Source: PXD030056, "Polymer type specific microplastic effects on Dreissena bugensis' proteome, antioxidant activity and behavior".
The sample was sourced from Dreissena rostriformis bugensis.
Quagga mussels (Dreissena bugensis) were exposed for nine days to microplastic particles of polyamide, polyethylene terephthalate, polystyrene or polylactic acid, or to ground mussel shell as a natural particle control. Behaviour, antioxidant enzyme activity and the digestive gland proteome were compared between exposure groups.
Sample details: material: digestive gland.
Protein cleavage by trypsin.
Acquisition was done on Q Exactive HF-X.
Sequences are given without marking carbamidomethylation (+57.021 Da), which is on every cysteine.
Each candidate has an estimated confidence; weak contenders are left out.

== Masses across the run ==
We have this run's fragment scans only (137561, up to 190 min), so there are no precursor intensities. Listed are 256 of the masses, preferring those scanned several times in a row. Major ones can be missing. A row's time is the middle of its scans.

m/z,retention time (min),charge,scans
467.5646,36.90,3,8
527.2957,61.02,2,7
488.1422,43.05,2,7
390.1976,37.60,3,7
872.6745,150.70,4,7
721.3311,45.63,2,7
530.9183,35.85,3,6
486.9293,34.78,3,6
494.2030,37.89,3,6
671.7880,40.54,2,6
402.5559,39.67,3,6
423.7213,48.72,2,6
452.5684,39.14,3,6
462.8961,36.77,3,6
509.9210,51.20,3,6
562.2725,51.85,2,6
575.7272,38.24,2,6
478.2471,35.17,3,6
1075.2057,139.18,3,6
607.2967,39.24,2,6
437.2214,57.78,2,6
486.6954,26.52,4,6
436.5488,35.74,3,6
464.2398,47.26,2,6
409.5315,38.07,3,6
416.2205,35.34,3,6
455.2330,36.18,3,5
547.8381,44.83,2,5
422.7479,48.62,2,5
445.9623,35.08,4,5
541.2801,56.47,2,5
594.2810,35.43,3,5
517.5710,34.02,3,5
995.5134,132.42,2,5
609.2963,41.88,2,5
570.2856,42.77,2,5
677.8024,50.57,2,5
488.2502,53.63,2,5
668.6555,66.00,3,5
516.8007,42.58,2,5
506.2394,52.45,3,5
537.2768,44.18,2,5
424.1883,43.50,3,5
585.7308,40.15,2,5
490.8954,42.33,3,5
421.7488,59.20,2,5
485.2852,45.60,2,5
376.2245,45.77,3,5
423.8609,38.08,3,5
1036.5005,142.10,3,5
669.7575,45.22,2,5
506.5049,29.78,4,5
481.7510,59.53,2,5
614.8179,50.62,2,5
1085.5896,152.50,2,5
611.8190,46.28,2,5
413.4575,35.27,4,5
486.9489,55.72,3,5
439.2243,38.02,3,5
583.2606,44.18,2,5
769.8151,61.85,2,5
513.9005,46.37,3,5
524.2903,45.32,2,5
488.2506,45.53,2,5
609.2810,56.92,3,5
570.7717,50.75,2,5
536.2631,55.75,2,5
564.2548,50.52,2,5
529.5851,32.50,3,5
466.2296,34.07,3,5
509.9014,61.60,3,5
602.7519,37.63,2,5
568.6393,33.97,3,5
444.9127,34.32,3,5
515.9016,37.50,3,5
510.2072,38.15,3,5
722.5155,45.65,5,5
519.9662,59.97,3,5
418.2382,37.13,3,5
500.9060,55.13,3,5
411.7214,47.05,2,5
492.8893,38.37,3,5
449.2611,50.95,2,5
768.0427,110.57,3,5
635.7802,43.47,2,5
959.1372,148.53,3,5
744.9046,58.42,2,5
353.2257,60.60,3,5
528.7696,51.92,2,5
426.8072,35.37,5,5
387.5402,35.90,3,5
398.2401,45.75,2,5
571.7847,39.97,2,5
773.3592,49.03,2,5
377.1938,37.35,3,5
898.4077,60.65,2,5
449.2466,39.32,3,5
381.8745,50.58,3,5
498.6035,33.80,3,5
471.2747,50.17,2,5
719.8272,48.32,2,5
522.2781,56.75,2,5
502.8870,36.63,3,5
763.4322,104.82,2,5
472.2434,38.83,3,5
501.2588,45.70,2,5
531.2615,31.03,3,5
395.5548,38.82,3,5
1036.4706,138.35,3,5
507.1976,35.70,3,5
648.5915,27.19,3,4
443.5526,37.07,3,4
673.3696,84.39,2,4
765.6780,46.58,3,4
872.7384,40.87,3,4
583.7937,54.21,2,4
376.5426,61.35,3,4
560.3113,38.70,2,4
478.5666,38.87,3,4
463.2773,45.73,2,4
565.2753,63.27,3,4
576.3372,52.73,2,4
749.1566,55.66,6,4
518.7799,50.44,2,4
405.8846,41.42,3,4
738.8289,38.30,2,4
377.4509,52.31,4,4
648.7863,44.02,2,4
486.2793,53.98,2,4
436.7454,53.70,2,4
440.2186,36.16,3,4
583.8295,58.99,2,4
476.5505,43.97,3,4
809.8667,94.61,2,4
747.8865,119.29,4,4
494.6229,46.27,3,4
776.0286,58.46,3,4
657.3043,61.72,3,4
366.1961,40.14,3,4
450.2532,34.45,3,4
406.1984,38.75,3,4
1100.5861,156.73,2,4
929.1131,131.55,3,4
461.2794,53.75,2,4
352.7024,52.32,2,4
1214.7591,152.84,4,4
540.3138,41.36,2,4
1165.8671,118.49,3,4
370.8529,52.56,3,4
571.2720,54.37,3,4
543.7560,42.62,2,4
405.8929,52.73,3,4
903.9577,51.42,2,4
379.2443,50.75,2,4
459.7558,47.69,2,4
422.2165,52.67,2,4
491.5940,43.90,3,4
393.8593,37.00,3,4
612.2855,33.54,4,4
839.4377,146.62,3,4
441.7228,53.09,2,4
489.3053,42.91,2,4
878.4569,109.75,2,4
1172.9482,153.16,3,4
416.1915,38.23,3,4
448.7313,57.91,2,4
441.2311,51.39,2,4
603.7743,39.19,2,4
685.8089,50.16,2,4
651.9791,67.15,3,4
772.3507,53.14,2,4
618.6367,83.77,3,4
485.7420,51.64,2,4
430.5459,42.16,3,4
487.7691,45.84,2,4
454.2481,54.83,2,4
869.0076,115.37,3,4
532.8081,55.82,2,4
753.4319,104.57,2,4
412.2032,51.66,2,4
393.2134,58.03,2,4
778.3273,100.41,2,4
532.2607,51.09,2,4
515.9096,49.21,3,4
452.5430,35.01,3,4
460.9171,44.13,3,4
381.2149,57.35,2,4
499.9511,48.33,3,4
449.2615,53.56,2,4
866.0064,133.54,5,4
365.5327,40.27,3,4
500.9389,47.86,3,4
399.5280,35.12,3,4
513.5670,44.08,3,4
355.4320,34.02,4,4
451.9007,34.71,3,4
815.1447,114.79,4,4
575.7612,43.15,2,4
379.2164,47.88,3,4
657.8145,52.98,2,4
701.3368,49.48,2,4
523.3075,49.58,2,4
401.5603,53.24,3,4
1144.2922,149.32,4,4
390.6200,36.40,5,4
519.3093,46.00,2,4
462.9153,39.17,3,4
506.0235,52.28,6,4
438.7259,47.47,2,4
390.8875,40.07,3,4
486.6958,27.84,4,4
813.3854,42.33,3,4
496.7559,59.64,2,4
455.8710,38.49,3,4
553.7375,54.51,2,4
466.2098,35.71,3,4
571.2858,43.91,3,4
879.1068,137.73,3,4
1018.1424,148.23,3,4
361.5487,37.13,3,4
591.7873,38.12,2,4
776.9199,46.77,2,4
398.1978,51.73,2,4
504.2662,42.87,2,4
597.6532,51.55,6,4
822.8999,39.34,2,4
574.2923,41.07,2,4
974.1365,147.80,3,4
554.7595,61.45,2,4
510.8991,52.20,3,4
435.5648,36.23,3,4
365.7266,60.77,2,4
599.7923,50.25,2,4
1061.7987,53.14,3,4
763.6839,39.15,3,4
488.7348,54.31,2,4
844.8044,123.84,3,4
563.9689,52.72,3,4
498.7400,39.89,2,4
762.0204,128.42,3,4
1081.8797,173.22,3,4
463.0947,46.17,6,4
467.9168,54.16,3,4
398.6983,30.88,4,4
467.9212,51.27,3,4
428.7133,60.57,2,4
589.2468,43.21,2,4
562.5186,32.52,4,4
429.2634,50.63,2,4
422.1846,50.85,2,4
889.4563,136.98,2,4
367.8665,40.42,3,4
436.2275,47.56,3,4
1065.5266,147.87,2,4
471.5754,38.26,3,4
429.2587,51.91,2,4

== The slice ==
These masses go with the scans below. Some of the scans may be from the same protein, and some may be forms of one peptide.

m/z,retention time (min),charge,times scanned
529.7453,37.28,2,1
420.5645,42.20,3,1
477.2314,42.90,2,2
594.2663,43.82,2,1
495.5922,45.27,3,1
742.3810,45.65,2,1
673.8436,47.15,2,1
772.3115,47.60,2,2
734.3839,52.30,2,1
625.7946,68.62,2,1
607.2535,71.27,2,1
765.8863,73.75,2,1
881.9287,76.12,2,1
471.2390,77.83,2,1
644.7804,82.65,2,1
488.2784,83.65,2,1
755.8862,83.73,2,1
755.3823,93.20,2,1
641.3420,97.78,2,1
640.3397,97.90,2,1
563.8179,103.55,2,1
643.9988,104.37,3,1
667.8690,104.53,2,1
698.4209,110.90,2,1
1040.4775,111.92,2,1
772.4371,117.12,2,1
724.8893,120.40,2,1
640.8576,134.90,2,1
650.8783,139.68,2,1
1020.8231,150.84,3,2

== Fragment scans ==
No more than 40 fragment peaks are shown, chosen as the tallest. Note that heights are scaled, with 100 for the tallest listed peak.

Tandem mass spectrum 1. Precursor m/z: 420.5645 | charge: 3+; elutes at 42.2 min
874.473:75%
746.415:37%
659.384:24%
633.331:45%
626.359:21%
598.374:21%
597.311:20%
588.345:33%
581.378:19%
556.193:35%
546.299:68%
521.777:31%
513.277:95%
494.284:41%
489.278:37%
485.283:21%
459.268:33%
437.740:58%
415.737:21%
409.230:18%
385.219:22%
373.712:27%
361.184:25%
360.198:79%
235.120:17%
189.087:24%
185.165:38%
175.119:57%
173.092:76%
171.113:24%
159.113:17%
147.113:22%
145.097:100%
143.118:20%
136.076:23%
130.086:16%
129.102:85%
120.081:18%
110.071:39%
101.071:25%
Peak identities: 101.07 [Q immonium], 143.12 [int. VA-CO], 171.11 [int. VA], 175.12 [y1], 360.20 [y3], 373.71 [y7++], 385.22 [b3], 437.74 [y8++], 459.27 [y4], 485.28 [a4], 513.28 [b4], 546.30 [y5], 626.36 [b5], 633.33 [y6], 746.42 [y7], 874.47 [y8]
Assignment: IRDQLSSVANR isolated at M+1
Assignment confidence: fairly confident, 90%
Probably mixed in: TAVLGASAVKGER (3+), giving 173.09 [b2], 361.18 [y3], 489.28 [y4], 588.35 [y5], 659.38 [y6]

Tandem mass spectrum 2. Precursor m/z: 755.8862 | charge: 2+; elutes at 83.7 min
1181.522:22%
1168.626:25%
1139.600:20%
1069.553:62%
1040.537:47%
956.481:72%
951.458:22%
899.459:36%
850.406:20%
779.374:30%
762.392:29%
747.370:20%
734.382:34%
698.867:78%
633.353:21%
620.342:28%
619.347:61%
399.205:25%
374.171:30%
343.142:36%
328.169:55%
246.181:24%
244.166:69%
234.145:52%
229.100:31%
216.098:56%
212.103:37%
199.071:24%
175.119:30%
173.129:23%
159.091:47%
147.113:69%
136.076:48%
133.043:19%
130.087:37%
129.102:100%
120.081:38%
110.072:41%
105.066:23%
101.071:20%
Peak identities: 110.07 [H immonium], 129.10 [y1-H2O], 130.09 [y1-NH3], 147.11 [y1], 212.10 [b2], 234.15 [y2], 328.17 [int. PMV], 343.14 [b3], 633.35 [y7], 698.87 [y14++], 747.37 [precursor-NH3++], 762.39 [y8], 899.46 [y9], 956.48 [y10], 1069.55 [y11], 1168.63 [y12]
Assignment: (carb)-APMVLGHEAAGTVSK
Assignment confidence: leaning, 80%

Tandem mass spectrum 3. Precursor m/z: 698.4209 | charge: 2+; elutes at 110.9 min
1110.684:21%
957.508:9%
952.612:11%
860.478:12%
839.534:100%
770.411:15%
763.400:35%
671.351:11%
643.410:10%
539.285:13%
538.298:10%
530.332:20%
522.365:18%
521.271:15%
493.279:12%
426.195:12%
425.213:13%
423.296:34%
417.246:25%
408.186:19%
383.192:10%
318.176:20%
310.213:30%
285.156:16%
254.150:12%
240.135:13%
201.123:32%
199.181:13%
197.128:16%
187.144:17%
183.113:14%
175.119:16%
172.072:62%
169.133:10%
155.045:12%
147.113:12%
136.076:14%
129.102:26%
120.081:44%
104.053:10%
Peak identities: 129.10 [y1-H2O], 147.11 [y1], 155.05 [b2-NH3], 169.13 [int. PV-CO], 172.07 [b2], 197.13 [int. PV], 285.16 [b3], 310.21 [int. IPV], 318.18 [y3], 417.25 [y4], 423.30 [int. IPVI], 425.21 [b5-H2O], 426.20 [b5-NH3], 522.37 [int. PVILV], 530.33 [y5], 538.30 [b6-H2O], 539.29 [b6-NH3], 643.41 [y6], 839.53 [y8], 952.61 [y9], 1110.68 [y11]
Assignment: GNIGTIPVILVGNK isolated at M+1
Assignment confidence: confident, 99%

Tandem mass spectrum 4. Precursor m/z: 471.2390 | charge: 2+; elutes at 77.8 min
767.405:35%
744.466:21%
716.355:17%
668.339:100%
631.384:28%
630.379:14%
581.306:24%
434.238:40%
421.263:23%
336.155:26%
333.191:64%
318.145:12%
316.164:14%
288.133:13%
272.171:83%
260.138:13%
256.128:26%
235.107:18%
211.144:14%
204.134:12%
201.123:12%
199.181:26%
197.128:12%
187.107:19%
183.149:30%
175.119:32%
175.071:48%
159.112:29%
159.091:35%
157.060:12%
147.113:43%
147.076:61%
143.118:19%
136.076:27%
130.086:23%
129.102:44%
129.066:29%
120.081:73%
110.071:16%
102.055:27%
Peak identities: 120.08 [F immonium], 129.10 [y1-H2O], 130.09 [y1-NH3], 147.08 [a2], 147.11 [y1], 157.06 [b2-H2O], 159.09 [W immonium], 159.11 [int. SV-CO], 175.07 [b2], 187.11 [int. SV], 235.11 [int. SF], 256.13 [b3-H2O], 260.14 [int. TW-CO], 288.13 [int. TW], 316.16 [y2-NH3], 318.15 [int. SFT-H2O], 333.19 [y2], 336.16 [int. SFT], 434.24 [y3], 581.31 [y4], 668.34 [y5], 767.41 [y6]
Assignment: SSVSFTWK
Assignment confidence: confident, 99%

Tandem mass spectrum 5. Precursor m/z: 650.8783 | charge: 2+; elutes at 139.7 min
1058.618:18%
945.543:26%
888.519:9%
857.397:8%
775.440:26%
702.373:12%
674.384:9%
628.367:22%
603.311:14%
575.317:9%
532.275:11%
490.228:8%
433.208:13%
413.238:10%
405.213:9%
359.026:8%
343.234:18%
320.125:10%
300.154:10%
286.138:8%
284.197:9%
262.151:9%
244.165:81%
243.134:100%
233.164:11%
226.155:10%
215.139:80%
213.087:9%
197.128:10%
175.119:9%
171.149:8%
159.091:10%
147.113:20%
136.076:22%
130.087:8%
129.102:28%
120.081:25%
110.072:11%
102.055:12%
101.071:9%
Peak identities: 102.06 [E immonium], 120.08 [F immonium], 129.10 [y1-H2O], 130.09 [y1-NH3], 147.11 [y1], 197.13 [int. VP], 215.14 [a2], 226.16 [y2-H2O], 243.13 [b2], 244.17 [y2], 284.20 [int. IGL], 286.14 [int. GDI], 300.15 [int. EIG], 320.13 [int. FGD], 343.23 [y3], 413.24 [b4], 433.21 [int. LFGD], 628.37 [y6], 775.44 [y7], 888.52 [y8], 945.54 [y9], 1058.62 [y10]
Assignment: IEIGLFGDIVPK
Assignment confidence: confident, 99%

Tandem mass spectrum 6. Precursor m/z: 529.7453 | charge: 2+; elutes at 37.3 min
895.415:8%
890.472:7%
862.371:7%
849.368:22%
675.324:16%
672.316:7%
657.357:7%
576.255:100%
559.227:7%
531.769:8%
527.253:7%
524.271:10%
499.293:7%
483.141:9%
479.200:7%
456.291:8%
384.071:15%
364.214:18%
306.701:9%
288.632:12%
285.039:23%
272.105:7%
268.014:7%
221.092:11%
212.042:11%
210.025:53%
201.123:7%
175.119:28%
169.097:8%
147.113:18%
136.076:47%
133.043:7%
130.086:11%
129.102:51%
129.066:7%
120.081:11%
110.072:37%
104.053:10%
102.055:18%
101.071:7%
Peak identities: 102.06 [E immonium], 104.05 [M immonium], 129.10 [y1-H2O], 130.09 [y1-NH3], 136.08 [Y immonium], 147.11 [y1], 201.12 [y2-NH3], 221.09 [b2], 895.42 [y9]
Assignment: YGAEMSTTAK
Assignment confidence: leaning, 70%
Competing matches: YEQTDFQK - doubtful, 5%

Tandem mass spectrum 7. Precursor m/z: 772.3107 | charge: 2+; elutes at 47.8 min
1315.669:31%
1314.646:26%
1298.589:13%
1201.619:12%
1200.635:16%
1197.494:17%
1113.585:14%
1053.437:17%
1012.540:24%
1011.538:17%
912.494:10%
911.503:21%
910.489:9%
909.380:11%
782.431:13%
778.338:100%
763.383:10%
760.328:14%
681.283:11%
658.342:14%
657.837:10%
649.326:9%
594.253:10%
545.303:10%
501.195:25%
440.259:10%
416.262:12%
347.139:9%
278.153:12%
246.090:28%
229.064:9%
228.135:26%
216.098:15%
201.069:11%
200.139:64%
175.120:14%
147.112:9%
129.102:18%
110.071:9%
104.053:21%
Peak identities: none
Assignment: unidentified

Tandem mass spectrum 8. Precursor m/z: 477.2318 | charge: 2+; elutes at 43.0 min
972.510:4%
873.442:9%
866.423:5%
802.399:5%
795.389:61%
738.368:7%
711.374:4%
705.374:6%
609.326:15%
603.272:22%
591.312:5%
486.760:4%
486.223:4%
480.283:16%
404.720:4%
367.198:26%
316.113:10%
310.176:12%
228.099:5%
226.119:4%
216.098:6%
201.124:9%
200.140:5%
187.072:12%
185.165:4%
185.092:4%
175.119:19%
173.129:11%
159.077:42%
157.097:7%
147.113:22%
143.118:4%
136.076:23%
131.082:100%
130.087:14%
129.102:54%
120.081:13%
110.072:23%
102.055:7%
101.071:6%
Peak identities: 102.06 [E immonium], 129.10 [y1-H2O], 130.09 [y1-NH3], 131.08 [a2], 136.08 [Y immonium], 147.11 [y1], 159.08 [b2], 187.07 [int. GE], 216.10 [b3], 310.18 [y2], 316.11 [int. GEE], 367.20 [y3], 480.28 [y4], 591.31 [y5-H2O], 609.33 [y5], 738.37 [y6], 795.39 [y7], 866.42 [y8]
Assignment: SAGEELGYK
Assignment confidence: confident, 99%

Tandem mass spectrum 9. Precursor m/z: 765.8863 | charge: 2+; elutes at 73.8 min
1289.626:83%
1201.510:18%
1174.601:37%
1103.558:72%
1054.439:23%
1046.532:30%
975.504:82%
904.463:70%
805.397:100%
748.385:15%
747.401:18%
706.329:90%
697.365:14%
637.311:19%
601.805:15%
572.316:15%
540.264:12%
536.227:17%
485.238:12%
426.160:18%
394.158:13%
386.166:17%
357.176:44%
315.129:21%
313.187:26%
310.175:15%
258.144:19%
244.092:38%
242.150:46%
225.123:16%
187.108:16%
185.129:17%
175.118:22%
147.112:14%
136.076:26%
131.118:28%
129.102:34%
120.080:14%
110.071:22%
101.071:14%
Peak identities: 101.07 [Q immonium], 175.12 [y1], 225.12 [b2-NH3], 242.15 [b2], 244.09 [int. QD], 315.13 [int. QDA], 357.18 [b3], 485.24 [b5], 536.23 [y4], 706.33 [y6], 805.40 [y7], 904.46 [y8], 975.50 [y9], 1046.53 [y10], 1103.56 [y11], 1174.60 [y12], 1289.63 [y13]
Assignment: LQDAGAAVVGLNCSR
Assignment confidence: confident, 99%

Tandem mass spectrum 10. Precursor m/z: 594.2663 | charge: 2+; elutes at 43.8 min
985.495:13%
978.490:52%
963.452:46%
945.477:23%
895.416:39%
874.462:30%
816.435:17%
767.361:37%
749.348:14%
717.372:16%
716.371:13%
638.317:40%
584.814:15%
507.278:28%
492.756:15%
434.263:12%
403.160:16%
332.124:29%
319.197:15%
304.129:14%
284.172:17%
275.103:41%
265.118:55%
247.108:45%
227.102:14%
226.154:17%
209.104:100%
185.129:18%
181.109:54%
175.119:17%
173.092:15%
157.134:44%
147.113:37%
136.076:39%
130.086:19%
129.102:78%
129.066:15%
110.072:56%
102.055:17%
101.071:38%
Peak identities: 102.06 [a1], 129.10 [y1-H2O], 130.09 [y1-NH3], 136.08 [Y immonium], 147.11 [y1], 265.12 [a2], 275.10 [b2-H2O], 319.20 [y3], 332.12 [b3-H2O], 403.16 [b4-H2O], 507.28 [y5], 638.32 [y6], 749.35 [y7-H2O], 767.36 [y7], 895.42 [y9]
Assignment: EYGAEMSTTAK
Assignment confidence: confident, 99%

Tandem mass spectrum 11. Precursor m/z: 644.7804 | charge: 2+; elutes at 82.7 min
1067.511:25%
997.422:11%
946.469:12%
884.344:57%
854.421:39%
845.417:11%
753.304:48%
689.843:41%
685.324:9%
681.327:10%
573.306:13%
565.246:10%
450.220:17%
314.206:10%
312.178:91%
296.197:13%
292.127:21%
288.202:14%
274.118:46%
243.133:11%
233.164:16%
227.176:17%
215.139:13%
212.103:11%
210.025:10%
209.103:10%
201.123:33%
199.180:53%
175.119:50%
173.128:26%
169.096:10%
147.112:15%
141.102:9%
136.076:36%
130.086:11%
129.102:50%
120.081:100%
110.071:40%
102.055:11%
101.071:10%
Peak identities: 102.06 [E immonium], 120.08 [F immonium], 129.10 [y1-H2O], 130.09 [y1-NH3], 147.11 [y1], 274.12 [b3-H2O], 292.13 [b3], 450.22 [y4], 565.25 [y5], 753.30 [y7], 884.34 [y8], 997.42 [y9]
Assignment: GSFIMGMDSSEK
Assignment confidence: confident, 99%

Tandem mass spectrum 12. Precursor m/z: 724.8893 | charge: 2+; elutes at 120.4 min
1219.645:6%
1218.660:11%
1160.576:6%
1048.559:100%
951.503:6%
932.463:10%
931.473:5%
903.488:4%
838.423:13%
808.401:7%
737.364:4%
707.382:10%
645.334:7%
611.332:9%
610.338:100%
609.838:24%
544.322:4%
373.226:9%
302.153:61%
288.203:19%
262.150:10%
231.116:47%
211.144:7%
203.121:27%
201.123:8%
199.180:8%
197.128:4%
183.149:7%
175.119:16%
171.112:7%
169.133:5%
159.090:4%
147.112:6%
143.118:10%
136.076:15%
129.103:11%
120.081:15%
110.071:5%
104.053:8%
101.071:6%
Peak identities: 101.07 [Q immonium], 104.05 [M immonium], 136.08 [Y immonium], 143.12 [int. VA-CO], 169.13 [int. VP-CO], 171.11 [int. VA], 175.12 [y1], 183.15 [int. PL-CO], 197.13 [int. VP], 203.12 [a2], 211.14 [int. PL], 231.12 [b2], 302.15 [b3], 544.32 [y5], 609.84 [y11++], 707.38 [y6], 838.42 [y7], 951.50 [y8], 1048.56 [y9], 1218.66 [y11]
Assignment: MVAVPLMYGALQR
Assignment confidence: confident, 99%

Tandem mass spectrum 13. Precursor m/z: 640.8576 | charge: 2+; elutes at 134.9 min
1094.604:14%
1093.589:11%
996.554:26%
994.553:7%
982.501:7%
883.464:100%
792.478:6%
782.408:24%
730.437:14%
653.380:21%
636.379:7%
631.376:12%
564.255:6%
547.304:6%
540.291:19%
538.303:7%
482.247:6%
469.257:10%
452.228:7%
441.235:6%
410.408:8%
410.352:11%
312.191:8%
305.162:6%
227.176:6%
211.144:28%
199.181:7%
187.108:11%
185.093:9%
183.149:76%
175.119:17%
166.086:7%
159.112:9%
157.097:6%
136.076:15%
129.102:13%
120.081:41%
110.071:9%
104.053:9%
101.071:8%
Peak identities: 120.08 [F immonium], 157.10 [int. SP-CO], 159.11 [a2], 175.12 [y1], 183.15 [int. PI-CO], 185.09 [int. SP], 187.11 [b2], 211.14 [int. PI], 305.16 [y2-NH3], 312.19 [int. PIT], 441.24 [int. PITE], 452.23 [y3-NH3], 469.26 [y3], 538.30 [y9-H2O++], 540.29 [y4], 547.30 [y9++], 653.38 [y5], 782.41 [y6], 883.46 [y7], 996.55 [y8], 1093.59 [y9]
Assignment: VSPITELAFFR isolated at M+1
Assignment confidence: confident, 99%

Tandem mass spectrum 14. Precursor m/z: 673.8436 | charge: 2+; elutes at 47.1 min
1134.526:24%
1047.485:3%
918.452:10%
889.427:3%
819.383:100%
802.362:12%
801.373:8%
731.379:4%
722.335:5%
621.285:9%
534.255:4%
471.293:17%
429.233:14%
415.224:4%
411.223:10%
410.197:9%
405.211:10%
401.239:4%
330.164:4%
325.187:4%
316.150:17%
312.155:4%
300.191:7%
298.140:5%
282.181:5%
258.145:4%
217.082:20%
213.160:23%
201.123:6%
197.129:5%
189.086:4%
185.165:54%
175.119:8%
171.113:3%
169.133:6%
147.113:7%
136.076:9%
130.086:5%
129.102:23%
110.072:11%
Peak identities: 129.10 [y1-H2O], 130.09 [y1-NH3], 147.11 [y1], 169.13 [int. VP-CO], 185.17 [a2], 189.09 [int. TS], 197.13 [int. VP], 201.12 [int. IS], 213.16 [b2], 217.08 [int. SE], 282.18 [b3-H2O], 298.14 [int. SEV-H2O], 300.19 [b3], 312.16 [int. ISE-H2O], 316.15 [int. SEV], 330.16 [int. ISE], 401.24 [a4], 405.21 [y4], 410.20 [y8++], 411.22 [b4-H2O], 429.23 [b4], 534.26 [y5], 621.29 [y6], 722.34 [y7], 801.37 [y8-H2O], 802.36 [y8-NH3], 819.38 [y8], 918.45 [y9], 1047.49 [y10], 1134.53 [y11]
Assignment: VISEVPTSENGSK
Assignment confidence: confident, 99%

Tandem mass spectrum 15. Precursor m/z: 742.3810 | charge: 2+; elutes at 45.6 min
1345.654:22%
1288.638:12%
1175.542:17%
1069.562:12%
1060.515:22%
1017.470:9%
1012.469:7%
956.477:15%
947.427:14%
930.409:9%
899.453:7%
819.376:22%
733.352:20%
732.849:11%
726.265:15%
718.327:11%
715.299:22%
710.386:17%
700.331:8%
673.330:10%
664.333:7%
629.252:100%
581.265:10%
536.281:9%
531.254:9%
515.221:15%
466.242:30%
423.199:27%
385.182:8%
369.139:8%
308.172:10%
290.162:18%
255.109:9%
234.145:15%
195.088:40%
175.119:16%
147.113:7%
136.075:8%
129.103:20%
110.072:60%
Peak identities: 110.07 [H immonium], 129.10 [y1-H2O], 147.11 [y1], 234.15 [y2], 308.17 [y7-H2O++], 710.39 [precursor-CH4SO++], 899.45 [y9], 956.48 [y10], 1069.56 [y11]
Assignment: APM(ox)VLGHEAAGTVSK
Assignment confidence: fairly confident, 90%

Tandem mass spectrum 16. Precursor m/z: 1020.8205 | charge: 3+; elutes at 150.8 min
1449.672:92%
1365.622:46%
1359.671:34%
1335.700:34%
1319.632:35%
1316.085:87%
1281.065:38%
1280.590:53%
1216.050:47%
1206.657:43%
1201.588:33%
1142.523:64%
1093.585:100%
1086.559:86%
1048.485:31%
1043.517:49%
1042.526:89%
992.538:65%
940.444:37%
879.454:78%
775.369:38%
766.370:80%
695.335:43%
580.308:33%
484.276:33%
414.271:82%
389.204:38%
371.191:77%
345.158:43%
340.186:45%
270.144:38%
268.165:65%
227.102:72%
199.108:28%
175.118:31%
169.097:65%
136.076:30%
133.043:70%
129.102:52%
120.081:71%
Peak identities: 120.08 [F immonium], 129.10 [y1-H2O], 136.08 [Y immonium], 270.14 [b3-H2O], 371.19 [b4-H2O], 389.20 [b4], 484.28 [b5-H2O], 775.37 [y6], 1086.56 [y9], 1142.52 [y19++], 1201.59 [y10], 1216.05 [y20++]
Assignment: SSLTIQFVEN(deam)QFVDSYDPTIENTFHK
Assignment confidence: tentative, 45%
Competing matches: SSLTIQFVENQ(deam)FVDSYDPTIENTFHK - doubtful, 10%

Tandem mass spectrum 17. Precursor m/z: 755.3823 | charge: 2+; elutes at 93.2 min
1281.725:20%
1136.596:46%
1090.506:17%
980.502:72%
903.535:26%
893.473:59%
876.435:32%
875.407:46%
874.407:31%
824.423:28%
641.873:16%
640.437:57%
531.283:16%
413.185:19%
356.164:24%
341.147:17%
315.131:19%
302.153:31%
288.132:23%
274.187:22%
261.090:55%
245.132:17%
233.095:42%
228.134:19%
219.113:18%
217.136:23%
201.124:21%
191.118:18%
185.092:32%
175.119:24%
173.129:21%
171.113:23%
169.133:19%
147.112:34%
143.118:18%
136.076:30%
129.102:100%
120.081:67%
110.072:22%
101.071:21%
Peak identities: 120.08 [F immonium], 129.10 [y1-H2O], 147.11 [y1], 233.10 [a2], 261.09 [b2], 302.15 [int. MIG], 356.16 [b3-H2O], 413.19 [b4-H2O], 531.28 [y10-H2O++], 893.47 [y8], 980.50 [y9], 1136.60 [y11]
Assignment: EMIGVSPSFTNVTK
Assignment confidence: fairly confident, 90%

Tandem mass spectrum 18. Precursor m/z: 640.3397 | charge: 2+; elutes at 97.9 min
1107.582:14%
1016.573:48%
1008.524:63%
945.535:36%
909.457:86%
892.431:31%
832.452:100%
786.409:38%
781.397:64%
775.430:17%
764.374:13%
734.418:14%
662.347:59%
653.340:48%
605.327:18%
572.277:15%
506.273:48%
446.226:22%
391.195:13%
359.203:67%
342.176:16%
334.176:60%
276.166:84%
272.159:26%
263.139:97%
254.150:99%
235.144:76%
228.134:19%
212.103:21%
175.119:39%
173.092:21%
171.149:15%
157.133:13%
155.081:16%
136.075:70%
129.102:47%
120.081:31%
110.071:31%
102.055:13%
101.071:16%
Peak identities: 101.07 [Q immonium], 120.08 [F immonium], 155.08 [b2-H2O], 173.09 [b2], 175.12 [y1], 228.13 [int. VQ], 254.15 [b3-H2O], 272.16 [b3], 342.18 [y3-NH3], 359.20 [y3], 446.23 [y7-H2O++], 506.27 [y4], 653.34 [y5], 764.37 [y6-NH3], 781.40 [y6], 892.43 [y7-NH3], 909.46 [y7], 1008.52 [y8], 1107.58 [y9]
Assignment: ATVVQQFFPSR
Assignment confidence: confident, 99%

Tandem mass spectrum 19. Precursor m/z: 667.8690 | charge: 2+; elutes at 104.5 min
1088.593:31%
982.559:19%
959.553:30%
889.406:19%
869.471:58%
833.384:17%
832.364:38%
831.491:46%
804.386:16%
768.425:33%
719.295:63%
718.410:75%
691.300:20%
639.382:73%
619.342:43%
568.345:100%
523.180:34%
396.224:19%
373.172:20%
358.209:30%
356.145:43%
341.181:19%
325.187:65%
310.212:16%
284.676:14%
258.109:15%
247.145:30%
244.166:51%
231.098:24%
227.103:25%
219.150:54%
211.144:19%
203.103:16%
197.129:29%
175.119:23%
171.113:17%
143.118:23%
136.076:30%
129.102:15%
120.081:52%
Peak identities: 120.08 [F immonium], 175.12 [y1], 219.15 [a2], 247.15 [b2], 619.34 [y5], 718.41 [y6], 831.49 [y7], 959.55 [y8], 1088.59 [y9]
Assignment: VFEQIVTTIER
Assignment confidence: confident, 99%

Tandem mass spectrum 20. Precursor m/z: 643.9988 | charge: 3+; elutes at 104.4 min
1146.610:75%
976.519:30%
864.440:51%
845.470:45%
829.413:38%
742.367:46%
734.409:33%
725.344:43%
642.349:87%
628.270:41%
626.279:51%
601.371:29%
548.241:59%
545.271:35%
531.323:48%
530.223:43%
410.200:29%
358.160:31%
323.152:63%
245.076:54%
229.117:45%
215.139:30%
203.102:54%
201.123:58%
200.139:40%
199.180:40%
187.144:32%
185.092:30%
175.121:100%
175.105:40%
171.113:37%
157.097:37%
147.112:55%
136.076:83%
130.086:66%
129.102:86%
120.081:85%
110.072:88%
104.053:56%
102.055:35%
Peak identities: 102.06 [E immonium], 104.05 [M immonium], 110.07 [H immonium], 175.11 [a2], 175.12 [y1], 185.09 [b2-H2O], 203.10 [b2], 531.32 [y4], 642.35 [y11++], 734.41 [y13++], 845.47 [y7], 864.44 [y15++], 976.52 [y8], 1146.61 [y10]
Assignment: TTMEAIHGLMSQVIKDR
Assignment confidence: confident, 99%

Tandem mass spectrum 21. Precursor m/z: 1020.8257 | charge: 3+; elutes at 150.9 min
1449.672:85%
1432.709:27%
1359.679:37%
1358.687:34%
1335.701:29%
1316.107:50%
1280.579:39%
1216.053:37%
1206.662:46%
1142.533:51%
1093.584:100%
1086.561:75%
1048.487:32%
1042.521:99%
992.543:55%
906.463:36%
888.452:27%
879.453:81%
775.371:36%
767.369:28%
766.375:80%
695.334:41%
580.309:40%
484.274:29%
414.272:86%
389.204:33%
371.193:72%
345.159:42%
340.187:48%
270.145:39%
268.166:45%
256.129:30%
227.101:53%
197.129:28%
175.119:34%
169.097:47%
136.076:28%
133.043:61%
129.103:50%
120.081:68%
Peak identities: 120.08 [F immonium], 129.10 [y1-H2O], 136.08 [Y immonium], 270.15 [b3-H2O], 371.19 [b4-H2O], 389.20 [b4], 484.27 [b5-H2O], 775.37 [y6], 888.45 [y7], 1086.56 [y9], 1142.53 [y19++], 1216.05 [y20++]
Assignment: SSLTIQFVEN(deam)QFVDSYDPTIENTFHK
Assignment confidence: doubtful, 35%
Competing matches: SSLTIQFVENQFVDSYDPTIENTFHK isolated at M+1 - doubtful, 15%; SSLTIQFVENQ(deam)FVDSYDPTIENTFHK - doubtful, 10%

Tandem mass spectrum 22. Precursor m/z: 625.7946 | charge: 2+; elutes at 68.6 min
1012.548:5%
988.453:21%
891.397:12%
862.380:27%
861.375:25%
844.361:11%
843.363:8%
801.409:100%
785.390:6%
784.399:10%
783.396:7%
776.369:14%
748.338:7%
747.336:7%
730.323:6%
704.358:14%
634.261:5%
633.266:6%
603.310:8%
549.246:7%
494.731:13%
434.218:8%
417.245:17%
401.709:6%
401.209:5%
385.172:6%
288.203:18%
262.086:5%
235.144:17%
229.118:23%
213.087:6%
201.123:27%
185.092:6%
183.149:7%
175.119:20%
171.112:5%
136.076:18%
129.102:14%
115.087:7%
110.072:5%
Peak identities: 136.08 [Y immonium], 175.12 [y1], 235.14 [a2], 434.22 [y3], 494.73 [y8++], 549.25 [y4], 776.37 [y6], 891.40 [y7], 988.45 [y8]
Assignment: VYPDNLDCVR
Assignment confidence: fairly confident, 95%

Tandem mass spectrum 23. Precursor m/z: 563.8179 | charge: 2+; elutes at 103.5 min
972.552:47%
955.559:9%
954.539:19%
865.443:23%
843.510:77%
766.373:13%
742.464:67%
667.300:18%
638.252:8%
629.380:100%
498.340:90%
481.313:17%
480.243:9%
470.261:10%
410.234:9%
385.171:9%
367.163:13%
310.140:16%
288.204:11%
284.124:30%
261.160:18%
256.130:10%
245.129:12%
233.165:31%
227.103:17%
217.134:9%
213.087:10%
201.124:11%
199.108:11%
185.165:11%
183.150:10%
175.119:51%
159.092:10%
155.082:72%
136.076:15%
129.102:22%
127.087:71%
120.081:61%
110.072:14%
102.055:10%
Peak identities: 102.06 [E immonium], 127.09 [a2], 155.08 [b2], 175.12 [y1], 199.11 [int. PE-CO], 217.13 [int. LM-CO], 227.10 [int. PE], 245.13 [int. LM], 256.13 [a3], 284.12 [b3], 288.20 [y2], 367.16 [b4-H2O], 385.17 [b4], 480.24 [b5-H2O], 481.31 [y4-NH3], 498.34 [y4], 629.38 [y5], 742.46 [y6], 843.51 [y7], 954.54 [y8-H2O], 972.55 [y8]
Assignment: GPETLMPLIR
Assignment confidence: confident, 99%

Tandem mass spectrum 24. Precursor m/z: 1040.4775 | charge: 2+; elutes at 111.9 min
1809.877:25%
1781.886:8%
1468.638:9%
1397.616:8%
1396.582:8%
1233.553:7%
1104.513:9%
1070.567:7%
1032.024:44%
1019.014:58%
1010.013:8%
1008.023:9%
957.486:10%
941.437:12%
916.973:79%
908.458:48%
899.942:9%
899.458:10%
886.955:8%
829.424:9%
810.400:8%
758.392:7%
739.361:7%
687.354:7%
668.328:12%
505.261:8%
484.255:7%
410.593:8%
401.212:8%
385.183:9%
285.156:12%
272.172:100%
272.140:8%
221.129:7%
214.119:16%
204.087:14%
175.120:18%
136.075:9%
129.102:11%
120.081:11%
Peak identities: 129.10 [y1-H2O], 136.08 [Y immonium], 214.12 [b2], 285.16 [b3], 484.26 [b5], 505.26 [y5], 668.33 [y6], 739.36 [y7], 810.40 [y8], 941.44 [y9], 1104.51 [y10], 1233.55 [y11]
Assignment: VNAQAQAYEYMAAYTDAAK isolated at M+1
Assignment confidence: confident, 98%

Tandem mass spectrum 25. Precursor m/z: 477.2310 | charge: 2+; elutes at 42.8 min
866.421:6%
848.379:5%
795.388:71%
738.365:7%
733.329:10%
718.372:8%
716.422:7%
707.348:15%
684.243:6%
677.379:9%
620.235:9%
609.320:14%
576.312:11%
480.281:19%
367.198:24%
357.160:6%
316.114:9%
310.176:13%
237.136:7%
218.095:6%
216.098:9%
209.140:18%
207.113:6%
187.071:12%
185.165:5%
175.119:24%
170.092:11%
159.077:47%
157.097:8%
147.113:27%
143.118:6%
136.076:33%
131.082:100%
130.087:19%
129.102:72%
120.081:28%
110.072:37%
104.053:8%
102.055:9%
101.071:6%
Same precursor as scan 8 and at about the same time. Shared peaks include scan 8's y1, y2, y3, y4, y5, y6, y7 and y8.
Peak identities: 102.06 [E immonium], 129.10 [y1-H2O], 130.09 [y1-NH3], 131.08 [a2], 136.08 [Y immonium], 147.11 [y1], 159.08 [b2], 187.07 [int. GE], 216.10 [b3], 310.18 [y2], 316.11 [int. GEE], 367.20 [y3], 480.28 [y4], 609.32 [y5], 738.37 [y6], 795.39 [y7], 866.42 [y8]
Assignment: SAGEELGYK
Assignment confidence: confident, 99%

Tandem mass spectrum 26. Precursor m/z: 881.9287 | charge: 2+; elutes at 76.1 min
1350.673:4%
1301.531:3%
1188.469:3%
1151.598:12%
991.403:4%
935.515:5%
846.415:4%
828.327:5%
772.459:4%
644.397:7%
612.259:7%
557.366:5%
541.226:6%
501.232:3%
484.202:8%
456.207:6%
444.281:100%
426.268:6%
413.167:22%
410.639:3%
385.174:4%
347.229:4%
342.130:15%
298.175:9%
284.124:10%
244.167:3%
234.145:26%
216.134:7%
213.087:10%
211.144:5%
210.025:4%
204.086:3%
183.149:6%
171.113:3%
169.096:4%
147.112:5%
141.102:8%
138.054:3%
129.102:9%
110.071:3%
Peak identities: 129.10 [y1-H2O], 141.10 [a2], 147.11 [y1], 169.10 [b2], 183.15 [int. IP-CO], 211.14 [int. IP], 213.09 [int. PD], 216.13 [y2-H2O], 234.15 [y2], 284.12 [b3], 298.18 [int. SIP], 342.13 [int. PDE], 347.23 [y3], 385.17 [a4], 413.17 [b4], 426.27 [y4-H2O], 444.28 [y4], 456.21 [a5], 484.20 [b5], 541.23 [int. PDEAQ], 557.37 [y5], 612.26 [b6], 644.40 [y6], 772.46 [y7], 828.33 [b8], 846.42 [y15++], 935.52 [y8], 991.40 [b9], 1151.60 [y10], 1188.47 [b11-H2O], 1350.67 [y12]
Assignment: APDEAQSEYQSIPLSK
Assignment confidence: confident, 99%

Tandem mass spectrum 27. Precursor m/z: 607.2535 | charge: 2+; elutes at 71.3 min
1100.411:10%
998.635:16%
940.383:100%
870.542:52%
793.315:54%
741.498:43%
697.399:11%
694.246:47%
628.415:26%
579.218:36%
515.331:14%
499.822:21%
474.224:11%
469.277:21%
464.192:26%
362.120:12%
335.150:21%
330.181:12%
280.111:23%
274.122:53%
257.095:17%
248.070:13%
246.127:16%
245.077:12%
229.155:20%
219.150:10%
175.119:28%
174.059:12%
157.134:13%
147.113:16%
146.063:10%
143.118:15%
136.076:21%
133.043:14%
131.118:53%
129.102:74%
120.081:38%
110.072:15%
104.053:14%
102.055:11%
Peak identities: 102.06 [E immonium], 120.08 [F immonium], 133.04 [C(cam) immonium], 175.12 [y1], 245.08 [int. DE], 246.13 [a2], 274.12 [b2], 335.15 [y2], 464.19 [y3], 579.22 [y4], 694.25 [y5], 793.32 [y6], 940.38 [y7], 1100.41 [y8]
Assignment: LCFVDDECR
Assignment confidence: confident, 99%

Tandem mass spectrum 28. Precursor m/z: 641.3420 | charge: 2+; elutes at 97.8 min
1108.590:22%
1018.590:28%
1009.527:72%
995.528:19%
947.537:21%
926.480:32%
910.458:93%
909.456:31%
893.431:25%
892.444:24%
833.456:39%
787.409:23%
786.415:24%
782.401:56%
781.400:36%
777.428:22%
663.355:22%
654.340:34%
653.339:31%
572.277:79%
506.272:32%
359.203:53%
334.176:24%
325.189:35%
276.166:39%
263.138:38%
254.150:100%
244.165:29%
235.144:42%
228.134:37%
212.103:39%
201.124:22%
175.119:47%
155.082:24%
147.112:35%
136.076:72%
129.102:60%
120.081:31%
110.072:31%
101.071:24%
Peak identities: 101.07 [Q immonium], 120.08 [F immonium], 155.08 [b2-H2O], 175.12 [y1], 244.17 [a3], 254.15 [b3-H2O], 359.20 [y3], 506.27 [y4], 653.34 [y5], 654.34 [y5 iso1], 781.40 [y6], 782.40 [y6 iso1], 909.46 [y7], 910.46 [y7 iso1]
Assignment: ATVVQQFFPSR isolated at M+2
Assignment confidence: fairly confident, 90%

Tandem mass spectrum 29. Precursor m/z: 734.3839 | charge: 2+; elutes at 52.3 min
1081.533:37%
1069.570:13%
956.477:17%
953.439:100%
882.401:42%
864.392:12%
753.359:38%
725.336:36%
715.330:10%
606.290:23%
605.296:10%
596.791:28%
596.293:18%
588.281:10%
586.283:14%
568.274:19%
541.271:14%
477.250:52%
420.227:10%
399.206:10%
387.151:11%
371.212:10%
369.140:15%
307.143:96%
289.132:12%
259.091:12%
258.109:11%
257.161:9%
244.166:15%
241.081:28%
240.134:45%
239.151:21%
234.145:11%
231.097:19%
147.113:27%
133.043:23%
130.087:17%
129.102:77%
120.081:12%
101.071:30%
Compared with scan 15, this peptide measures about 15.99 Da lighter. Recurring here: that scan's y1, y2, y10 and y11.
Peak identities: 129.10 [y1-H2O], 130.09 [y1-NH3], 147.11 [y1], 234.15 [y2], 371.21 [a4], 399.21 [b4], 956.48 [y10], 1069.57 [y11]
Assignment: APMVLGHEAAGTVSK
Assignment confidence: fairly confident, 90%
Probably mixed in: EEQKAEFEGLCK (2+), giving 259.09 [b2], 307.14 [y2], 387.15 [b3], 420.23 [y3], 477.25 [y4], 586.28 [b5], 606.29 [y5], 715.33 [b6], 753.36 [y6], 882.40 [y7], 953.44 [y8], 1081.53 [y9]

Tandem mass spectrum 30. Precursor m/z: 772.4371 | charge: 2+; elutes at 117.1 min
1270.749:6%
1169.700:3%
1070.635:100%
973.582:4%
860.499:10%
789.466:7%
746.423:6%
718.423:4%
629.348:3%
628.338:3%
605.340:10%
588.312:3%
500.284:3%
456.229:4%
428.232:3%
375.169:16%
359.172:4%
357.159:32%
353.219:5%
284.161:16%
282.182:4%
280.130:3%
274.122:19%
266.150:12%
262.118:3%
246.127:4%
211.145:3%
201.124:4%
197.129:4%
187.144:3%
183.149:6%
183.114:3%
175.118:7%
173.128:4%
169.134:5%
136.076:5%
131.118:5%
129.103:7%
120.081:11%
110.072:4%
Peak identities: 136.08 [Y immonium], 169.13 [int. VP-CO], 173.13 [int. TV-CO], 175.12 [y1], 183.11 [int. TV-H2O], 183.15 [int. PI-CO], 197.13 [int. VP], 201.12 [int. TV], 211.15 [int. PI], 246.13 [a2], 274.12 [b2], 282.18 [int. PIA], 353.22 [int. PIAA], 357.16 [b3-H2O], 375.17 [b3], 456.23 [b4-H2O], 588.31 [y5-NH3], 605.34 [y5], 718.42 [y6], 789.47 [y7], 860.50 [y8], 973.58 [y9], 1070.64 [y10], 1169.70 [y11], 1270.75 [y12]
Assignment: LCTVPIAALPVAYR
Assignment confidence: confident, 99%

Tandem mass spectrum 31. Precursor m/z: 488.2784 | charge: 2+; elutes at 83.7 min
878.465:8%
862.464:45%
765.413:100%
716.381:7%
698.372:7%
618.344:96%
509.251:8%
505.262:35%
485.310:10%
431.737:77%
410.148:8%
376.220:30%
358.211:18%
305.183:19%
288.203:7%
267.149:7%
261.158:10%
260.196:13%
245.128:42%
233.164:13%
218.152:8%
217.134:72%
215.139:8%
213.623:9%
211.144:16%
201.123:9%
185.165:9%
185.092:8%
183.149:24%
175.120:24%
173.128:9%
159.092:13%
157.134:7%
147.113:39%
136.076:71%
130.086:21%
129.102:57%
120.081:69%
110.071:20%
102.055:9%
Peak identities: 102.06 [E immonium], 120.08 [F immonium], 129.10 [y1-H2O], 130.09 [y1-NH3], 147.11 [y1], 183.15 [a2], 201.12 [y2-NH3], 211.14 [b2], 217.13 [int. PF-CO], 218.15 [y2], 233.16 [int. FL-CO], 245.13 [int. PF], 261.16 [int. FL], 305.18 [y3], 358.21 [b3], 376.22 [y4], 431.74 [y8++], 505.26 [y5], 618.34 [y6], 765.41 [y7], 862.46 [y8]
Assignment: IPFLEASAK
Assignment confidence: confident, 99%

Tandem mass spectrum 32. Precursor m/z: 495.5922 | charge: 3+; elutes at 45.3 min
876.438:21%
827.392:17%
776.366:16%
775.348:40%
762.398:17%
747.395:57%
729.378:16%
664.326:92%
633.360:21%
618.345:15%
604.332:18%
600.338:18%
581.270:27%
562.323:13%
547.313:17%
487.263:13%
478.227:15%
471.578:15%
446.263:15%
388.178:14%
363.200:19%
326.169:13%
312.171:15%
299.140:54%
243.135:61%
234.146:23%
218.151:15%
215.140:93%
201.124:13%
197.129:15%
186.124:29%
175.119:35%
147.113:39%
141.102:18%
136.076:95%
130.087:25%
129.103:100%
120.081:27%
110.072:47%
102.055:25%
Peak identities: 102.06 [E immonium], 110.07 [H immonium], 129.10 [y1-H2O], 130.09 [y1-NH3], 141.10 [a2], 147.11 [y1], 234.15 [y2], 471.58 [y14+++], 562.32 [y6], 633.36 [y7], 762.40 [y8]
Assignment: APM(ox)VLGHEAAGTVSK isolated at M+1
Assignment confidence: leaning, 75%
Competing matches: AP(ox)MVLGHEAAGTVSK isolated at M+1 - doubtful, 5%

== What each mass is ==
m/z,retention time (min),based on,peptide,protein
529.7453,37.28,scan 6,YGAEMSTTAK (uncertain),"Hcy-binding domain-containing protein (A0A9D4D674), if the peptide is right"
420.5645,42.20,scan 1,IRDQLSSVANR isolated at M+1,COMM domain-containing protein (A0A9D4N7P6)
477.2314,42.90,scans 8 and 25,SAGEELGYK,Glucose-methanol-choline oxidoreductase N-terminal domain-containing protein (A0A9D3XZQ0)
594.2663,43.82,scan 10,EYGAEMSTTAK,Hcy-binding domain-containing protein (A0A9D4D674)
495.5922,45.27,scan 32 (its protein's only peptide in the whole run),APM(ox)VLGHEAAGTVSK isolated at M+1 (site uncertain),Alcohol dehydrogenase-like N-terminal domain-containing protein (A0A9D4FQL6) (rests on one peptide)
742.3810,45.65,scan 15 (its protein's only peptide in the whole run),APM(ox)VLGHEAAGTVSK,Alcohol dehydrogenase-like N-terminal domain-containing protein (A0A9D4FQL6) (rests on one peptide)
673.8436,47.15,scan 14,VISEVPTSENGSK,Programmed cell death protein 10 dimerisation domain-containing protein (A0A9D4FRA2)
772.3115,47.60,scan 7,unassigned,-
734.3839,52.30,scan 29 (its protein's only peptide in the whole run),APMVLGHEAAGTVSK,Alcohol dehydrogenase-like N-terminal domain-containing protein (A0A9D4FQL6) (rests on one peptide)
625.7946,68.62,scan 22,VYPDNLDCVR,Hcy-binding domain-containing protein (A0A9D4D674)
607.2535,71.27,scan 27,LCFVDDECR,Uncharacterized protein (A0A9D4NNQ1)
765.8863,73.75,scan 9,LQDAGAAVVGLNCSR,Hcy-binding domain-containing protein (A0A9D4D674)
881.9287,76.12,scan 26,APDEAQSEYQSIPLSK,COP9 signalosome complex subunit 5 (A0A9D4M125)
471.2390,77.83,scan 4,SSVSFTWK,Reelin domain-containing protein (A0A9D4H0S4)
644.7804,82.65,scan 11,GSFIMGMDSSEK,COP9 signalosome complex subunit 5 (A0A9D4M125)
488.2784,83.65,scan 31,IPFLEASAK,Rheb (A0A9D3YJG5)
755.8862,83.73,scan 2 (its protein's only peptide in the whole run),(carb)-APMVLGHEAAGTVSK (uncertain),"Alcohol dehydrogenase-like N-terminal domain-containing protein (A0A9D4FQL6), if the peptide is right (rests on one peptide)"
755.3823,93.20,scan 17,EMIGVSPSFTNVTK,Glucose-methanol-choline oxidoreductase N-terminal domain-containing protein (A0A9D3XZQ0)
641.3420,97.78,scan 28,ATVVQQFFPSR isolated at M+2,Reelin domain-containing protein (A0A9D4H0S4)
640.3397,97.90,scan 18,ATVVQQFFPSR,Reelin domain-containing protein (A0A9D4H0S4)
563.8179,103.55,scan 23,GPETLMPLIR,Hcy-binding domain-containing protein (A0A9D4D674)
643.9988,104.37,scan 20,TTMEAIHGLMSQVIKDR,COP9 signalosome complex subunit 5 (A0A9D4M125)
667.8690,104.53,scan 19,VFEQIVTTIER,Rheb (A0A9D3YJG5)
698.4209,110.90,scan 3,GNIGTIPVILVGNK isolated at M+1,Rheb (A0A9D3YJG5)
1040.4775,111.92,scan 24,VNAQAQAYEYMAAYTDAAK isolated at M+1,COP9 signalosome complex subunit 5 (A0A9D4M125)
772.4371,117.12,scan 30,LCTVPIAALPVAYR,Hcy-binding domain-containing protein (A0A9D4D674)
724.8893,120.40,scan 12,MVAVPLMYGALQR,Glucose-methanol-choline oxidoreductase N-terminal domain-containing protein (A0A9D3XZQ0)
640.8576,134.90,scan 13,VSPITELAFFR isolated at M+1,Glucose-methanol-choline oxidoreductase N-terminal domain-containing protein (A0A9D3XZQ0)
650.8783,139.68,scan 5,IEIGLFGDIVPK,Peptidyl-prolyl cis-trans isomerase (A0A9D4E601)
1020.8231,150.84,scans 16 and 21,SSLTIQFVEN(deam)QFVDSYDPTIENTFHK (only a guess),"Rheb (A0A9D3YJG5), if the peptide is right"

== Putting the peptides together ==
- Scans 3, 19 and 31: 3 peptides of Rheb (DPMN_076090, A0A9D3YJG5, Dreissena polymorpha). These scans cover residues 107-120, 143-151 and 159-169 of its 183 residues. Scans 16 and 21 may belong here too.
- Scans 4, 18 and 28: 2 peptides of Reelin domain-containing protein (DPMN_128399, A0A9D4H0S4, Dreissena polymorpha). These scans cover residues 121-128 and 141-151 of its 165 residues.
- Scans 8, 12, 13, 17 and 25: 4 peptides of Glucose-methanol-choline oxidoreductase N-terminal domain-containing protein (DPMN_191100, A0A9D3XZQ0, Dreissena polymorpha). These scans cover residues 229-241, 355-363, 371-384 and 526-536 of its 770 residues.
- Scans 9, 10, 22, 23 and 30: 5 peptides of Hcy-binding domain-containing protein (DPMN_046092, A0A9D4D674, Dreissena polymorpha). These scans cover residues 197-221, 226-239, 259-268 and 332-342 of its 349 residues. Scan 6 may belong here too.
- Scans 11, 20, 24 and 26: 4 peptides of COP9 signalosome complex subunit 5 (DPMN_030525, A0A9D4M125, Dreissena polymorpha). These scans cover residues 104-122, 192-207, 280-291 and 307-323 of its 338 residues.